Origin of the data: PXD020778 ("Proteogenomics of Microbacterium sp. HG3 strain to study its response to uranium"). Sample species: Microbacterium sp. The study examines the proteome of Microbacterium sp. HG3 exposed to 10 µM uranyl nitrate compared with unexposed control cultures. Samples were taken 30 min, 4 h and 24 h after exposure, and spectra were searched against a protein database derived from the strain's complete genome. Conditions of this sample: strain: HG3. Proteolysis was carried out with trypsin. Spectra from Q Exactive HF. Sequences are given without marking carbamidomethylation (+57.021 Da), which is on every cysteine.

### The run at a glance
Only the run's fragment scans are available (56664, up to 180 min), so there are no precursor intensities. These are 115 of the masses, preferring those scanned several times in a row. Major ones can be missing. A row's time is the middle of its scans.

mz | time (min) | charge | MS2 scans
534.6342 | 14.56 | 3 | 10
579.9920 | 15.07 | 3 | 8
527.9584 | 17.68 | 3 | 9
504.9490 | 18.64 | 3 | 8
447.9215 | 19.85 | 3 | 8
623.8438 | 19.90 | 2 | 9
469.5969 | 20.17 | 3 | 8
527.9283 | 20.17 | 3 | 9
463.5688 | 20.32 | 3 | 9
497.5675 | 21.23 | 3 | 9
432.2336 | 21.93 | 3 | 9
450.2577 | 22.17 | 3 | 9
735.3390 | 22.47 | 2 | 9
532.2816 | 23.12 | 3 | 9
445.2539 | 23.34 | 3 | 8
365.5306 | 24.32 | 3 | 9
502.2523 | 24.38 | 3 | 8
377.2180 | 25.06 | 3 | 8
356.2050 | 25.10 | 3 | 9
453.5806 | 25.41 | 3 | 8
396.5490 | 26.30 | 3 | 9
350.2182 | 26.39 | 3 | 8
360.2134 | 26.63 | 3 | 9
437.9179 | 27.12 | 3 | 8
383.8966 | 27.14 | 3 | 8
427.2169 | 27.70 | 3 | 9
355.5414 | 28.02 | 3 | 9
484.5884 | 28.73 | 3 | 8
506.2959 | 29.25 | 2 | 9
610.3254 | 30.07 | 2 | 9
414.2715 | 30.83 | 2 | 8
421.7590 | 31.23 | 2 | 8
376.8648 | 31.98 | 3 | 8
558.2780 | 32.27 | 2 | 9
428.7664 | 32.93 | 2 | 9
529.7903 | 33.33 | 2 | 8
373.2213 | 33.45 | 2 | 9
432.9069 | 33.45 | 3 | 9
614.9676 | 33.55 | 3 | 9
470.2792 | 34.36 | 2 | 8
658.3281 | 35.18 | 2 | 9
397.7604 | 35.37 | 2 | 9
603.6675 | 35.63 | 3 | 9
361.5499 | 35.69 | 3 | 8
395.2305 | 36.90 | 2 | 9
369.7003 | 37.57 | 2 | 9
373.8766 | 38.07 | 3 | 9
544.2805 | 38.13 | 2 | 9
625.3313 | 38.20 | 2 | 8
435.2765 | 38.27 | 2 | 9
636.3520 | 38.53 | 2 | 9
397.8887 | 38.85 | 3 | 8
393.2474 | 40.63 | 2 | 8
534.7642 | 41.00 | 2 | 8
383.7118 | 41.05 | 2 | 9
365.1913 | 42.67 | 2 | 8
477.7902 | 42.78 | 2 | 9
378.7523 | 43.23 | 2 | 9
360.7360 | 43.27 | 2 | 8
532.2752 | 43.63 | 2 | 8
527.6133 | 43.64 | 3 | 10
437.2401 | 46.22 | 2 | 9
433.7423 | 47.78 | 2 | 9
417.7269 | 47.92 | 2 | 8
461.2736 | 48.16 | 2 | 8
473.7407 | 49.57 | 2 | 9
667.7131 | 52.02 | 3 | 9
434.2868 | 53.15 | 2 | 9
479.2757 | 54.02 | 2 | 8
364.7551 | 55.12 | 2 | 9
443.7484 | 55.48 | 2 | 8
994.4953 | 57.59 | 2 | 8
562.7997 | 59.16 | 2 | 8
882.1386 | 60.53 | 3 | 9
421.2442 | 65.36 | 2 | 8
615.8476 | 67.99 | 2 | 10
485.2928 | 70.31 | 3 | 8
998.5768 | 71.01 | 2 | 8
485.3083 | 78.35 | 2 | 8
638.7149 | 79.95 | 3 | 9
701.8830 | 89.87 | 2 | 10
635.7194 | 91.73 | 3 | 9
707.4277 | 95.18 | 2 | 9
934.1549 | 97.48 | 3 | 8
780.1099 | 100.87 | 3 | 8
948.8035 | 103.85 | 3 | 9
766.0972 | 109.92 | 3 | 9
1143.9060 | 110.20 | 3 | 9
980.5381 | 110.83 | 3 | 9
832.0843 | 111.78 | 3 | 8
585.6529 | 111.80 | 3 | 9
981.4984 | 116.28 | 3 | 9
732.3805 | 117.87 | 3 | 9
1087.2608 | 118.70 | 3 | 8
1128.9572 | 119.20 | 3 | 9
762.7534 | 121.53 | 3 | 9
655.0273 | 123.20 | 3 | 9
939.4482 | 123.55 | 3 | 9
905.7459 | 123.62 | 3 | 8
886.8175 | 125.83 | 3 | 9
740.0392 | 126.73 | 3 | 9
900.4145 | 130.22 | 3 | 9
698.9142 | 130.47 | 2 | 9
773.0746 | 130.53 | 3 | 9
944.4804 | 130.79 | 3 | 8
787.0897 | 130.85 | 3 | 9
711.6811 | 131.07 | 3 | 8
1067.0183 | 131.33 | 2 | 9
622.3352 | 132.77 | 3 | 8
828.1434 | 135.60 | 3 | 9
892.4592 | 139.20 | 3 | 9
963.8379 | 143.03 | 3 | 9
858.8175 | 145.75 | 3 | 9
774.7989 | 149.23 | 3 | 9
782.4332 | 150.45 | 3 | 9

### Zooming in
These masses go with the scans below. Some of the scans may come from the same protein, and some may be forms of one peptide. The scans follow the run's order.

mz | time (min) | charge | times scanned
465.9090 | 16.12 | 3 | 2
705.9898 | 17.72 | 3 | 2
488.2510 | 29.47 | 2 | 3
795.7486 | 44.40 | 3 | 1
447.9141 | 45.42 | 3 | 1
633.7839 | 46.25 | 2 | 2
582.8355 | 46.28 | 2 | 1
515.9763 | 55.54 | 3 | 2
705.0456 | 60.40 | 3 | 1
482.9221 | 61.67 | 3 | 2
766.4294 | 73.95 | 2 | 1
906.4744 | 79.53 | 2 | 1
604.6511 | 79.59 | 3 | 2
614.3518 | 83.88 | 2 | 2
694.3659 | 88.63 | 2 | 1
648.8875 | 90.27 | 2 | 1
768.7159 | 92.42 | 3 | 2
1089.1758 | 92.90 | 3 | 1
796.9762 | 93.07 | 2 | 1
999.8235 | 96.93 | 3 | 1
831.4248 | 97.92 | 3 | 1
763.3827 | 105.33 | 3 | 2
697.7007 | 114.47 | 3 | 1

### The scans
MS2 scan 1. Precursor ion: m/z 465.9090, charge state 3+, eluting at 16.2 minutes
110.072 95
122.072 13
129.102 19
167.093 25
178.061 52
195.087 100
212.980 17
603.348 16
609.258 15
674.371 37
Best match: GHLDDAIAHYRK
Estimated probability: 90%
Close rivals: none
Explained peaks: 110.07 H immonium, 129.10 y1-H2O, 167.09 a2, 195.09 b2, 603.35 y4, 609.26 b6, 674.37 y5

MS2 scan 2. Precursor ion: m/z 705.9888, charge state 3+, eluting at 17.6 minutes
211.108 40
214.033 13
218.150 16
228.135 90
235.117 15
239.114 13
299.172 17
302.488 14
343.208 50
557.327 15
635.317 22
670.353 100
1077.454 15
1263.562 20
Best match: VQASGATHTADDYEPTEPAR
Estimated probability: 90%
Close rivals: none
Explained peaks: 211.11 b2-NH3, 228.14 b2, 239.11 internal TH, 299.17 b3, 343.21 y3, 670.35 y6

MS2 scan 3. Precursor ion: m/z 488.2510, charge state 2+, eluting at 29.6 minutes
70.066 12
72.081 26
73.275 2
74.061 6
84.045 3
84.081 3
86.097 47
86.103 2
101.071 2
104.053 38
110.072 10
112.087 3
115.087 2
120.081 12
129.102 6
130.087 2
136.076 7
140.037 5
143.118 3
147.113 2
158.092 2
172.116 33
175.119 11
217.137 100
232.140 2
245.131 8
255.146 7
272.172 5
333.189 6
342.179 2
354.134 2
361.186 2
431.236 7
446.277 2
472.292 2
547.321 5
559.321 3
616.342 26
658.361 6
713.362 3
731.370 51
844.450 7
Best match: MIDGSLSPR
Estimated probability: 99%
Close rivals: none
Explained peaks: 70.07 P immonium, 86.10 L/I immonium, 104.05 M immonium, 112.09 R-NH3 immonium, 158.09 y1-NH3, 175.12 y1, 217.14 a2, 245.13 b2, 255.15 y2-NH3, 272.17 y2, 342.18 y3-NH3, 472.29 y4, 559.32 y5, 616.34 y6, 713.36 y7-H2O, 731.37 y7, 844.45 y8

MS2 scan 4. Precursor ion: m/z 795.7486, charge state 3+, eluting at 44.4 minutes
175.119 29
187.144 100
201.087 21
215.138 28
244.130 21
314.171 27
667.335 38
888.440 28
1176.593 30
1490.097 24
Best match: EALAANCPLRISLRVSDAADSR
Estimated probability: 60%
Close rivals: none
Explained peaks: 175.12 y1, 201.09 b2, 314.17 b3, 1176.59 y11

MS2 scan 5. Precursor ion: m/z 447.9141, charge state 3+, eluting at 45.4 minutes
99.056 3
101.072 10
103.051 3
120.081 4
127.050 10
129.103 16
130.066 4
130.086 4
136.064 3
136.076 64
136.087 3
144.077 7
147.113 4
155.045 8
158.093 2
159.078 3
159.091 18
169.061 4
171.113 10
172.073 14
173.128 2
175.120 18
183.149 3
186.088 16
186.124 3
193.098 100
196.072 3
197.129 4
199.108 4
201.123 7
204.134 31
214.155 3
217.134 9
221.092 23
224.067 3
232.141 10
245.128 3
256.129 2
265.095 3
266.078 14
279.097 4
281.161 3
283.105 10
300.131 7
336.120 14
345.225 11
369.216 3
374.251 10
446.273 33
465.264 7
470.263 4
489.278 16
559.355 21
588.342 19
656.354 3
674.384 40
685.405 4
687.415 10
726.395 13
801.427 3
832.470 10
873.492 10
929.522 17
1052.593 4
Best match: NGQLPFLRPDGK
Estimated probability: 99%
Close rivals: none
Explained peaks: 101.07 Q immonium, 120.08 F immonium, 129.10 y1-H2O, 130.09 y1-NH3, 144.08 a2, 147.11 y1, 155.05 b2-NH3, 172.07 b2, 186.12 y2-H2O, 204.13 y2, 283.11 b3-NH3, 300.13 b3, 465.26 y8 2+, 685.41 y6, 832.47 y7, 929.52 y8
Further peaks fit a co-eluting peptide: TPSAIWVVDAKR (3+, m/z 448.25): 175.12 y1, 199.11 b2, 374.25 y3, 470.26 b5, 489.28 y4, 687.42 y6, 873.49 y7

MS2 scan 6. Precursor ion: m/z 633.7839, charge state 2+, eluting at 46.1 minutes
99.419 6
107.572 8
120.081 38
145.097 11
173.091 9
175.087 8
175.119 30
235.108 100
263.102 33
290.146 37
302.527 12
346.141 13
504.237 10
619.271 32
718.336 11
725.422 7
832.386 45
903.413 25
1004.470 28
Best match: DFTANVDVDDR
Estimated probability: 99%
Close rivals: none
Explained peaks: 120.08 F immonium, 145.10 internal TA-CO, 173.09 internal TA, 175.12 y1, 235.11 a2, 263.10 b2, 290.15 y2, 346.14 b3-H2O, 504.24 y4, 619.27 y5, 718.34 y6, 832.39 y7, 903.41 y8, 1004.47 y9

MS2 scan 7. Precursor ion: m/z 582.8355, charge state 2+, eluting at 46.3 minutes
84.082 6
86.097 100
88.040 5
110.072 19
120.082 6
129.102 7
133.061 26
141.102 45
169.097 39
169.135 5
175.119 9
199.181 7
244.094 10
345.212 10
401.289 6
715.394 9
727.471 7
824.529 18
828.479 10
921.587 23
Best match: DQPPPVLIGTK
Estimated probability: 90%
Close rivals: none
Source protein: L-threonylcarbamoyladenylate synthase (F6W70_06505, A0AAD3X636, Microbacterium maritypicum)
Explained peaks: 84.08 K-NH3 immonium, 86.10 L/I immonium, 88.04 a1, 129.10 y1-H2O, 244.09 b2, 727.47 y7, 824.53 y8, 921.59 y9

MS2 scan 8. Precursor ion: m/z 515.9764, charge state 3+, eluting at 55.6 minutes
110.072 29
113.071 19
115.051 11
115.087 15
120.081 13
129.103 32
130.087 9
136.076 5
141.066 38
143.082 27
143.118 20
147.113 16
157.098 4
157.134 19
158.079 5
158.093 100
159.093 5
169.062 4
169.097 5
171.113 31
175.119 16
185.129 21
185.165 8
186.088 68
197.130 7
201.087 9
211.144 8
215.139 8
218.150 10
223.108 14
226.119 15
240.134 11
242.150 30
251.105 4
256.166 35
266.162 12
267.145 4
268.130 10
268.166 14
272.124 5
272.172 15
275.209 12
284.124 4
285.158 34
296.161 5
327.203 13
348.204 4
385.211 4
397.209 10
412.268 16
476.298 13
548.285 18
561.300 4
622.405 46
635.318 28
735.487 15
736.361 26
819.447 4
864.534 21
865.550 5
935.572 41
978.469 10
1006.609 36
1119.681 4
Best match: NAVAALAAELPLHKK
Estimated probability: 99%
Close rivals: none
Explained peaks: 110.07 H immonium, 115.09 internal AA-CO, 129.10 y1-H2O, 130.09 y1-NH3, 143.08 internal AA, 143.12 internal AV-CO, 147.11 y1, 157.13 internal AL-CO, 158.09 a2, 169.06 b2-NH3, 171.11 internal AV, 185.13 internal AL, 186.09 b2, 201.09 internal AE, 211.14 internal LP, 242.15 internal AVA, 256.17 internal AAL, 266.16 internal HK, 267.15 b3-H2O, 268.13 b3-NH3, 272.12 internal AAE, 275.21 y2, 285.16 b3, 327.20 internal AALA, 348.20 internal PLH, 385.21 internal LAAE, 412.27 y3, 476.30 internal PLHK, 622.41 y5, 735.49 y6, 864.53 y7, 935.57 y8, 1006.61 y9, 1119.68 y10

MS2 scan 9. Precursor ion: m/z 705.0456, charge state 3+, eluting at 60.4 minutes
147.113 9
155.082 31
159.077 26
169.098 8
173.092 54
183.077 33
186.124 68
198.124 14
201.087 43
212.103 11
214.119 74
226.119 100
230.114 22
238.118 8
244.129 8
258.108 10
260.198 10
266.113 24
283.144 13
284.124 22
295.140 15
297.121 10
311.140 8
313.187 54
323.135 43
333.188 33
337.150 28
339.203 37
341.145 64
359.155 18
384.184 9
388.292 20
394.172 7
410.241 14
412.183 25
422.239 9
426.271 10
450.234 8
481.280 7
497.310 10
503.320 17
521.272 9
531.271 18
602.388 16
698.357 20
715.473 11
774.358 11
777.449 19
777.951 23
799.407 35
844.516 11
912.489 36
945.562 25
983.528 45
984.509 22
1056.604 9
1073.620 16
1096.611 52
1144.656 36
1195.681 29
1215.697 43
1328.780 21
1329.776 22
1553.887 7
Best match: not identified
Seems to contain ions of: EATGAEPQIAAQTEIVDKLK (3+, m/z 704.71): 147.11 y1, 201.09 b2, 260.20 y2, 359.16 b4, 388.29 y3, 503.32 y4, 602.39 y5, 715.47 y6, 844.52 y7, 945.56 y8, 1073.62 y9, 1144.66 y10, 1215.70 y11, 1328.78 y12, 1553.89 y14

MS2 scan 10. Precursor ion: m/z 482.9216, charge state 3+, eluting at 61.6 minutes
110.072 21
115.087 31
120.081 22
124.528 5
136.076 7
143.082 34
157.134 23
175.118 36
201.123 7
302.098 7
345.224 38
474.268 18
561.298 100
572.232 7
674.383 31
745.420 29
Best match: no confident match

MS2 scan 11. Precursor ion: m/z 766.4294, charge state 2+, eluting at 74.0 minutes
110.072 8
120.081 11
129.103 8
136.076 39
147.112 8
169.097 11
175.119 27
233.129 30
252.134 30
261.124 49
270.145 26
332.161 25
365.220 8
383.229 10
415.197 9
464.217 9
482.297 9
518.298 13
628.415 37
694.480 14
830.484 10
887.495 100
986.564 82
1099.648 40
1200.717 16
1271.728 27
Best match: YPATLVGSDGALLVR
Estimated probability: 99%
Close rivals: none
Explained peaks: 136.08 Y immonium, 169.10 internal PA, 175.12 y1, 233.13 a2, 252.13 internal PAT-H2O, 261.12 b2, 270.15 internal PAT, 332.16 b3, 383.23 internal PATL, 415.20 b4-H2O, 482.30 internal PATLV, 628.42 y6, 887.50 y9, 986.56 y10, 1099.65 y11, 1271.73 y13

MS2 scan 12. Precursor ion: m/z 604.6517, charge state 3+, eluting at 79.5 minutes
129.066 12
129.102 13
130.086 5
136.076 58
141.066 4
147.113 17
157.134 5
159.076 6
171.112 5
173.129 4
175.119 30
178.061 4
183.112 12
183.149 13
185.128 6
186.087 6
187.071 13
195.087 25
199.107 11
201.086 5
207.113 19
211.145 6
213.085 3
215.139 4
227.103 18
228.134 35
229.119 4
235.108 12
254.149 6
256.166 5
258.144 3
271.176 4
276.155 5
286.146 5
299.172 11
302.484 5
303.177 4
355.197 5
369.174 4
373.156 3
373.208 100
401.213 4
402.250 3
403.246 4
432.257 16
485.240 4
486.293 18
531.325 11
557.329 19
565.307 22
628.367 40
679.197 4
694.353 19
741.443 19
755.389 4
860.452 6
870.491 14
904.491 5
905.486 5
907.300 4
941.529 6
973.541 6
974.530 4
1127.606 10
Best match: GAVADASLDAAELAALPEK
Estimated probability: 99%
Close rivals: none
Explained peaks: 129.07 b2, 129.10 y1-H2O, 130.09 y1-NH3, 141.07 internal AS-H2O, 147.11 y1, 157.13 internal LA-CO, 159.08 internal AS, 171.11 internal AV, 183.15 internal LP-CO, 185.13 internal LA, 187.07 internal AD, 199.11 internal PE-CO, 201.09 internal AE, 211.15 internal LP, 227.10 internal PE, 228.13 b3, 229.12 internal LD, 256.17 internal LAA, 258.14 y2-H2O, 271.18 a4, 276.16 y2, 299.17 b4, 355.20 y3-H2O, 373.21 y3, 485.24 b6, 486.29 y4, 557.33 y5, 628.37 y6, 741.44 y7, 870.49 y8, 941.53 y9, 1127.61 y11

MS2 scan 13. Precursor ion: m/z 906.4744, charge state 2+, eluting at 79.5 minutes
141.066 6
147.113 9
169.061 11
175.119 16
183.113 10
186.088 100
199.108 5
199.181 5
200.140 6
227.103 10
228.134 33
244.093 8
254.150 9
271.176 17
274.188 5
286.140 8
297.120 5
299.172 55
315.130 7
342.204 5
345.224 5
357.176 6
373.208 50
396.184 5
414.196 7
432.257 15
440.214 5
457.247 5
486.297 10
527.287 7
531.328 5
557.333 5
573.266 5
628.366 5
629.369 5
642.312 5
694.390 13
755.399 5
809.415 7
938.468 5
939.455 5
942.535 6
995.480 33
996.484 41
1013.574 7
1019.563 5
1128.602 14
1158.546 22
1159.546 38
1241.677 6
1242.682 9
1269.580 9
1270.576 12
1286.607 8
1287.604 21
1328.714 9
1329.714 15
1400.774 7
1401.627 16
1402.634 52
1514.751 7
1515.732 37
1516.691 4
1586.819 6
Same neutral mass as scan 12, at another charge and at about the same time. The peaks in common include scan 12's b3, b4, y1, y3, y4, y5 and y6.
Best match: GAVADASLDAAELAALPEK
Estimated probability: 90%
Close rivals: none
Explained peaks: 147.11 y1, 200.14 a3, 228.13 b3, 271.18 a4, 286.14 internal VAD, 299.17 b4, 357.18 internal AVAD, 373.21 y3, 396.18 b5-H2O, 414.20 b5, 486.30 y4, 557.33 y5, 628.37 y6
Further peaks fit a co-eluting peptide: ANILDQYGEDYVSAVR (2+, m/z 906.94): 175.12 y1, 186.09 b2, 274.19 y2, 345.22 y3, 432.26 y4, 531.33 y5, 694.39 y6, 809.42 y7, 995.48 y9, 1158.55 y10, 1286.61 y11, 1401.63 y12

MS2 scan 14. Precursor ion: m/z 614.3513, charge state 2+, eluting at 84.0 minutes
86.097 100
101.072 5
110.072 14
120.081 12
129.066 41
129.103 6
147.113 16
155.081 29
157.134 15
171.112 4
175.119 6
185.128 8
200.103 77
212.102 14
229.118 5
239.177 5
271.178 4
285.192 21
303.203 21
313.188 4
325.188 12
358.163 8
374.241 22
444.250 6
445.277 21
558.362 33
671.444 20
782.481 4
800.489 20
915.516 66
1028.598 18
Best match: AGALDELLAAGVK
Estimated probability: 99%
Close rivals: none
Explained peaks: 86.10 L/I immonium, 101.07 a2, 129.07 b2, 129.10 y1-H2O, 147.11 y1, 157.13 internal AL-CO, 185.13 internal AL, 200.10 b3, 229.12 internal LD, 285.19 y3-H2O, 303.20 y3, 313.19 b4, 358.16 internal LDE, 374.24 y4, 445.28 y5, 558.36 y6, 671.44 y7, 782.48 y8-H2O, 800.49 y8, 915.52 y9, 1028.60 y10

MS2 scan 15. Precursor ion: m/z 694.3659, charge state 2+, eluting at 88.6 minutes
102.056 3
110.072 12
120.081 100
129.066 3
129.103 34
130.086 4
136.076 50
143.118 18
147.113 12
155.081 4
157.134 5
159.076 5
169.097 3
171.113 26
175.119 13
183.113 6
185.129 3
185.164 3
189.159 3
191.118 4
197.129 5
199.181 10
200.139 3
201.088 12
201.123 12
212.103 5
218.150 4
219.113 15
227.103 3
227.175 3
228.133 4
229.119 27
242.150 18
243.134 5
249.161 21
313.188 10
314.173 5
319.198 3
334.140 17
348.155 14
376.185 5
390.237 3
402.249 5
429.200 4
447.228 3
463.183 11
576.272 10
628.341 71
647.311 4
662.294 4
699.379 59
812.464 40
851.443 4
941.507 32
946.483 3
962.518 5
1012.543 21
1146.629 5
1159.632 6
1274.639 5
Best match: IDFAELAPELNR
Estimated probability: 99%
Close rivals: none
Source protein: Ferritin-like domain-containing protein (NMQ05_11680, A0ACD4B2P1, Microbacterium maritypicum)
Explained peaks: 102.06 E immonium, 120.08 F immonium, 157.13 internal LA-CO, 169.10 internal AP, 175.12 y1, 185.13 internal LA, 191.12 internal FA-CO, 200.14 internal LN-CO, 201.09 internal AE, 201.12 a2, 219.11 internal FA, 227.10 internal PE, 228.13 internal LN, 229.12 b2, 243.13 internal EL, 314.17 internal AEL, 334.14 internal DFA, 348.16 internal FAE, 376.19 b3, 402.25 y3, 447.23 b4, 463.18 internal DFAE, 576.27 b5, 628.34 y5, 699.38 y6, 812.46 y7, 941.51 y8, 1012.54 y9, 1274.64 y11

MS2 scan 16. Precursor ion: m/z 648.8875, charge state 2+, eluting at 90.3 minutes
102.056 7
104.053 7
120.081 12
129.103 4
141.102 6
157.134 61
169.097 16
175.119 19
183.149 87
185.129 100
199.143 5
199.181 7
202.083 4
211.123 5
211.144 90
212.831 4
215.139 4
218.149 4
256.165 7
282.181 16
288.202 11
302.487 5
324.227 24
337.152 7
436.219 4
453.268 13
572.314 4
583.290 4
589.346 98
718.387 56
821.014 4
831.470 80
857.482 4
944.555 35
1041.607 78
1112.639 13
Best match: ALAPLIEPGFLR
Estimated probability: 99%
Close rivals: none
Source protein: Aldehyde dehydrogenase family protein (PWF71_02955, A0AAJ5VCD5, Microbacterium maritypicum)
Explained peaks: 102.06 E immonium, 120.08 F immonium, 141.10 internal AP-CO, 157.13 a2, 169.10 internal AP, 175.12 y1, 183.15 internal PL-CO, 185.13 b2, 211.14 internal PL, 256.17 b3, 282.18 internal LAP, 288.20 y2, 324.23 internal PLI, 453.27 internal PLIE, 572.31 y5-NH3, 589.35 y5, 718.39 y6, 831.47 y7, 944.56 y8, 1041.61 y9, 1112.64 y10

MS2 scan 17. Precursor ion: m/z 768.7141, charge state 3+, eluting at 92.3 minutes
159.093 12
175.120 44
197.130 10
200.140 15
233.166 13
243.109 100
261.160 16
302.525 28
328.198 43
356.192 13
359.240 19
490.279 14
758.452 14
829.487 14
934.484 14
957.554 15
Best match: AGNIIEM(+15.99)DDLREWLGTDALR
Estimated probability: 60%
Close rivals: none
Explained peaks: 159.09 W immonium, 175.12 y1, 243.11 b3, 328.20 a4, 356.19 b4, 359.24 y3

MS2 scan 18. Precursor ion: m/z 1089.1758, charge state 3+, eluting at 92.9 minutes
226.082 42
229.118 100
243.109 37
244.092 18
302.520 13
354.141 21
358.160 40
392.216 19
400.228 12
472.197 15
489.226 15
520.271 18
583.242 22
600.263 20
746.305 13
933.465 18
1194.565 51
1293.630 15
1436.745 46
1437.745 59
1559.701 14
Best match: not identified
Seems to contain ions of: DIENQYETQITQIEHEVSSSGQEVQSSAK (3+, m/z 1088.84): 229.12 b2, 358.16 b3, 392.22 y4, 520.27 y5, 600.26 b5, 933.47 y9, 1194.57 y12, 1293.63 y13

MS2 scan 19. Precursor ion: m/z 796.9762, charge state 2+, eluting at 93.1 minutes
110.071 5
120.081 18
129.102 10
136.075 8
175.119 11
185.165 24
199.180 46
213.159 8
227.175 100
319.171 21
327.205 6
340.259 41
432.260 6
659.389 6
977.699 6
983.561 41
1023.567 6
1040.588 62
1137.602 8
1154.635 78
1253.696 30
Best match: ILLVNGPNLNLLGSR
Estimated probability: 99%
Close rivals: none
Explained peaks: 175.12 y1, 185.17 internal LV-CO, 199.18 a2, 213.16 internal LV, 227.18 b2, 319.17 y3, 327.21 internal LVN, 340.26 b3, 432.26 y4, 659.39 y6, 983.56 y9, 1023.57 y10-NH3, 1040.59 y10, 1137.60 y11-NH3, 1154.64 y11, 1253.70 y12

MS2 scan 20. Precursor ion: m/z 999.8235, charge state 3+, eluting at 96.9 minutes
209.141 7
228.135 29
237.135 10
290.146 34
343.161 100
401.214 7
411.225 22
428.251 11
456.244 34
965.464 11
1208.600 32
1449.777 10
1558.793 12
Best match: INDLIGADVFGSDDDKIGSVGQVYLDDR selected as M+1
Estimated probability: 90%
Close rivals: none
Explained peaks: 228.14 b2, 290.15 y2, 343.16 b3, 428.25 a4, 456.24 b4, 965.46 y8, 1208.60 y11, 1449.78 y13

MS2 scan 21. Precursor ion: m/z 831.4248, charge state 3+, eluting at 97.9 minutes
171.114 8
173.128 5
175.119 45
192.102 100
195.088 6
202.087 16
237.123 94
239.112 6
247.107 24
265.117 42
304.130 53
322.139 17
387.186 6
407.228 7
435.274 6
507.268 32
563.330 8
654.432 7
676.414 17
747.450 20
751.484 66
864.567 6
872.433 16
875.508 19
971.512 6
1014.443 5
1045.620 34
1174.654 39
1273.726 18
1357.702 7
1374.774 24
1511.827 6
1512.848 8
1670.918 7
Best match: YTGLDMAAGTHTVEGLQALQFLR
Estimated probability: 99%
Close rivals: none
Explained peaks: 171.11 internal GL, 175.12 y1, 237.12 a2, 239.11 internal TH, 247.11 b2-H2O, 265.12 b2, 304.13 b3-H2O, 322.14 b3, 387.19 internal TGLD, 435.27 y3, 563.33 y4, 676.41 y5, 747.45 y6, 875.51 y7, 1045.62 y9, 1174.65 y10, 1273.73 y11, 1374.77 y12, 1511.83 y13

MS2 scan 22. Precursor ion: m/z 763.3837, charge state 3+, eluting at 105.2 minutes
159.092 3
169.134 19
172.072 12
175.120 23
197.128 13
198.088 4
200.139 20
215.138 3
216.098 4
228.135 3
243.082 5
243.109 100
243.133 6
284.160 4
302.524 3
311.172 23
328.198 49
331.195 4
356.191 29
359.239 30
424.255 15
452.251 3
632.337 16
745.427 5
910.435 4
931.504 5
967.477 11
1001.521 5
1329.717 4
Best match: AGNIIEMDDLREWLGTDALR
Estimated probability: 90%
Close rivals: none
Explained peaks: 159.09 W immonium, 172.07 internal GN, 175.12 y1, 200.14 internal NI-CO, 215.14 internal IE-CO, 228.14 internal NI, 243.11 b3, 243.13 internal IE, 328.20 a4, 356.19 b4, 359.24 y3, 452.25 b5-NH3, 632.34 y6, 745.43 y7, 910.44 y15 2+, 931.50 y8, 1329.72 y11

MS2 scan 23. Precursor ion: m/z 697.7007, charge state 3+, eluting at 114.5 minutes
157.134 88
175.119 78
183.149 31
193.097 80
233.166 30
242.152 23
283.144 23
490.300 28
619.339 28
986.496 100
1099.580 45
Best match: FLGQAAYLQLGYFETLTR
Estimated probability: 90%
Close rivals: none
Source protein: Ferritin-like domain-containing protein (NMQ05_11680, A0ACD4B2P1, Microbacterium maritypicum)
Explained peaks: 175.12 y1, 233.17 a2, 242.15 internal LQ, 490.30 y4, 619.34 y5, 986.50 y8, 1099.58 y9

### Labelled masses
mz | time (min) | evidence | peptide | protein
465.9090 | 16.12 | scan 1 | GHLDDAIAHYRK | -
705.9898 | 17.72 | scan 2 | VQASGATHTADDYEPTEPAR | -
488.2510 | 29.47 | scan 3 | MIDGSLSPR | -
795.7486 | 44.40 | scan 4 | EALAANCPLRISLRVSDAADSR (uncertain) | -
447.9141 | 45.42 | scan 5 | NGQLPFLRPDGK | -
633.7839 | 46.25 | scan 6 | DFTANVDVDDR | -
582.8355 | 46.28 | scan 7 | DQPPPVLIGTK | L-threonylcarbamoyladenylate synthase (A0AAD3X636)
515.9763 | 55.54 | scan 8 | NAVAALAAELPLHKK | -
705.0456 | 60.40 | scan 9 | not assigned | -
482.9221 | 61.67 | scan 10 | not assigned | -
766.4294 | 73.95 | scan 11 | YPATLVGSDGALLVR | -
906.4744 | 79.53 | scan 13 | GAVADASLDAAELAALPEK | -
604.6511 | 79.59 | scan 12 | GAVADASLDAAELAALPEK | -
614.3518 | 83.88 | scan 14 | AGALDELLAAGVK | -
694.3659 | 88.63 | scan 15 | IDFAELAPELNR | Ferritin-like domain-containing protein (A0ACD4B2P1)
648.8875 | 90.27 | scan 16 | ALAPLIEPGFLR | Aldehyde dehydrogenase family protein (A0AAJ5VCD5)
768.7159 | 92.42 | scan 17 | AGNIIEM(+15.99)DDLREWLGTDALR (uncertain) | -
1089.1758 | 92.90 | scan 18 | not assigned | -
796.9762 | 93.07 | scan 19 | ILLVNGPNLNLLGSR | -
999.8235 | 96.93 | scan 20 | INDLIGADVFGSDDDKIGSVGQVYLDDR selected as M+1 | -
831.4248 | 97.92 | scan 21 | YTGLDMAAGTHTVEGLQALQFLR | -
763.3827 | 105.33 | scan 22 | AGNIIEMDDLREWLGTDALR | -
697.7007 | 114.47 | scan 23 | FLGQAAYLQLGYFETLTR | Ferritin-like domain-containing protein (A0ACD4B2P1)

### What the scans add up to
- Scans 15 and 23: 2 peptides of Ferritin-like domain-containing protein (NMQ05_11680, A0ACD4B2P1, Microbacterium maritypicum). These scans cover residues 30-59 of its 237 residues.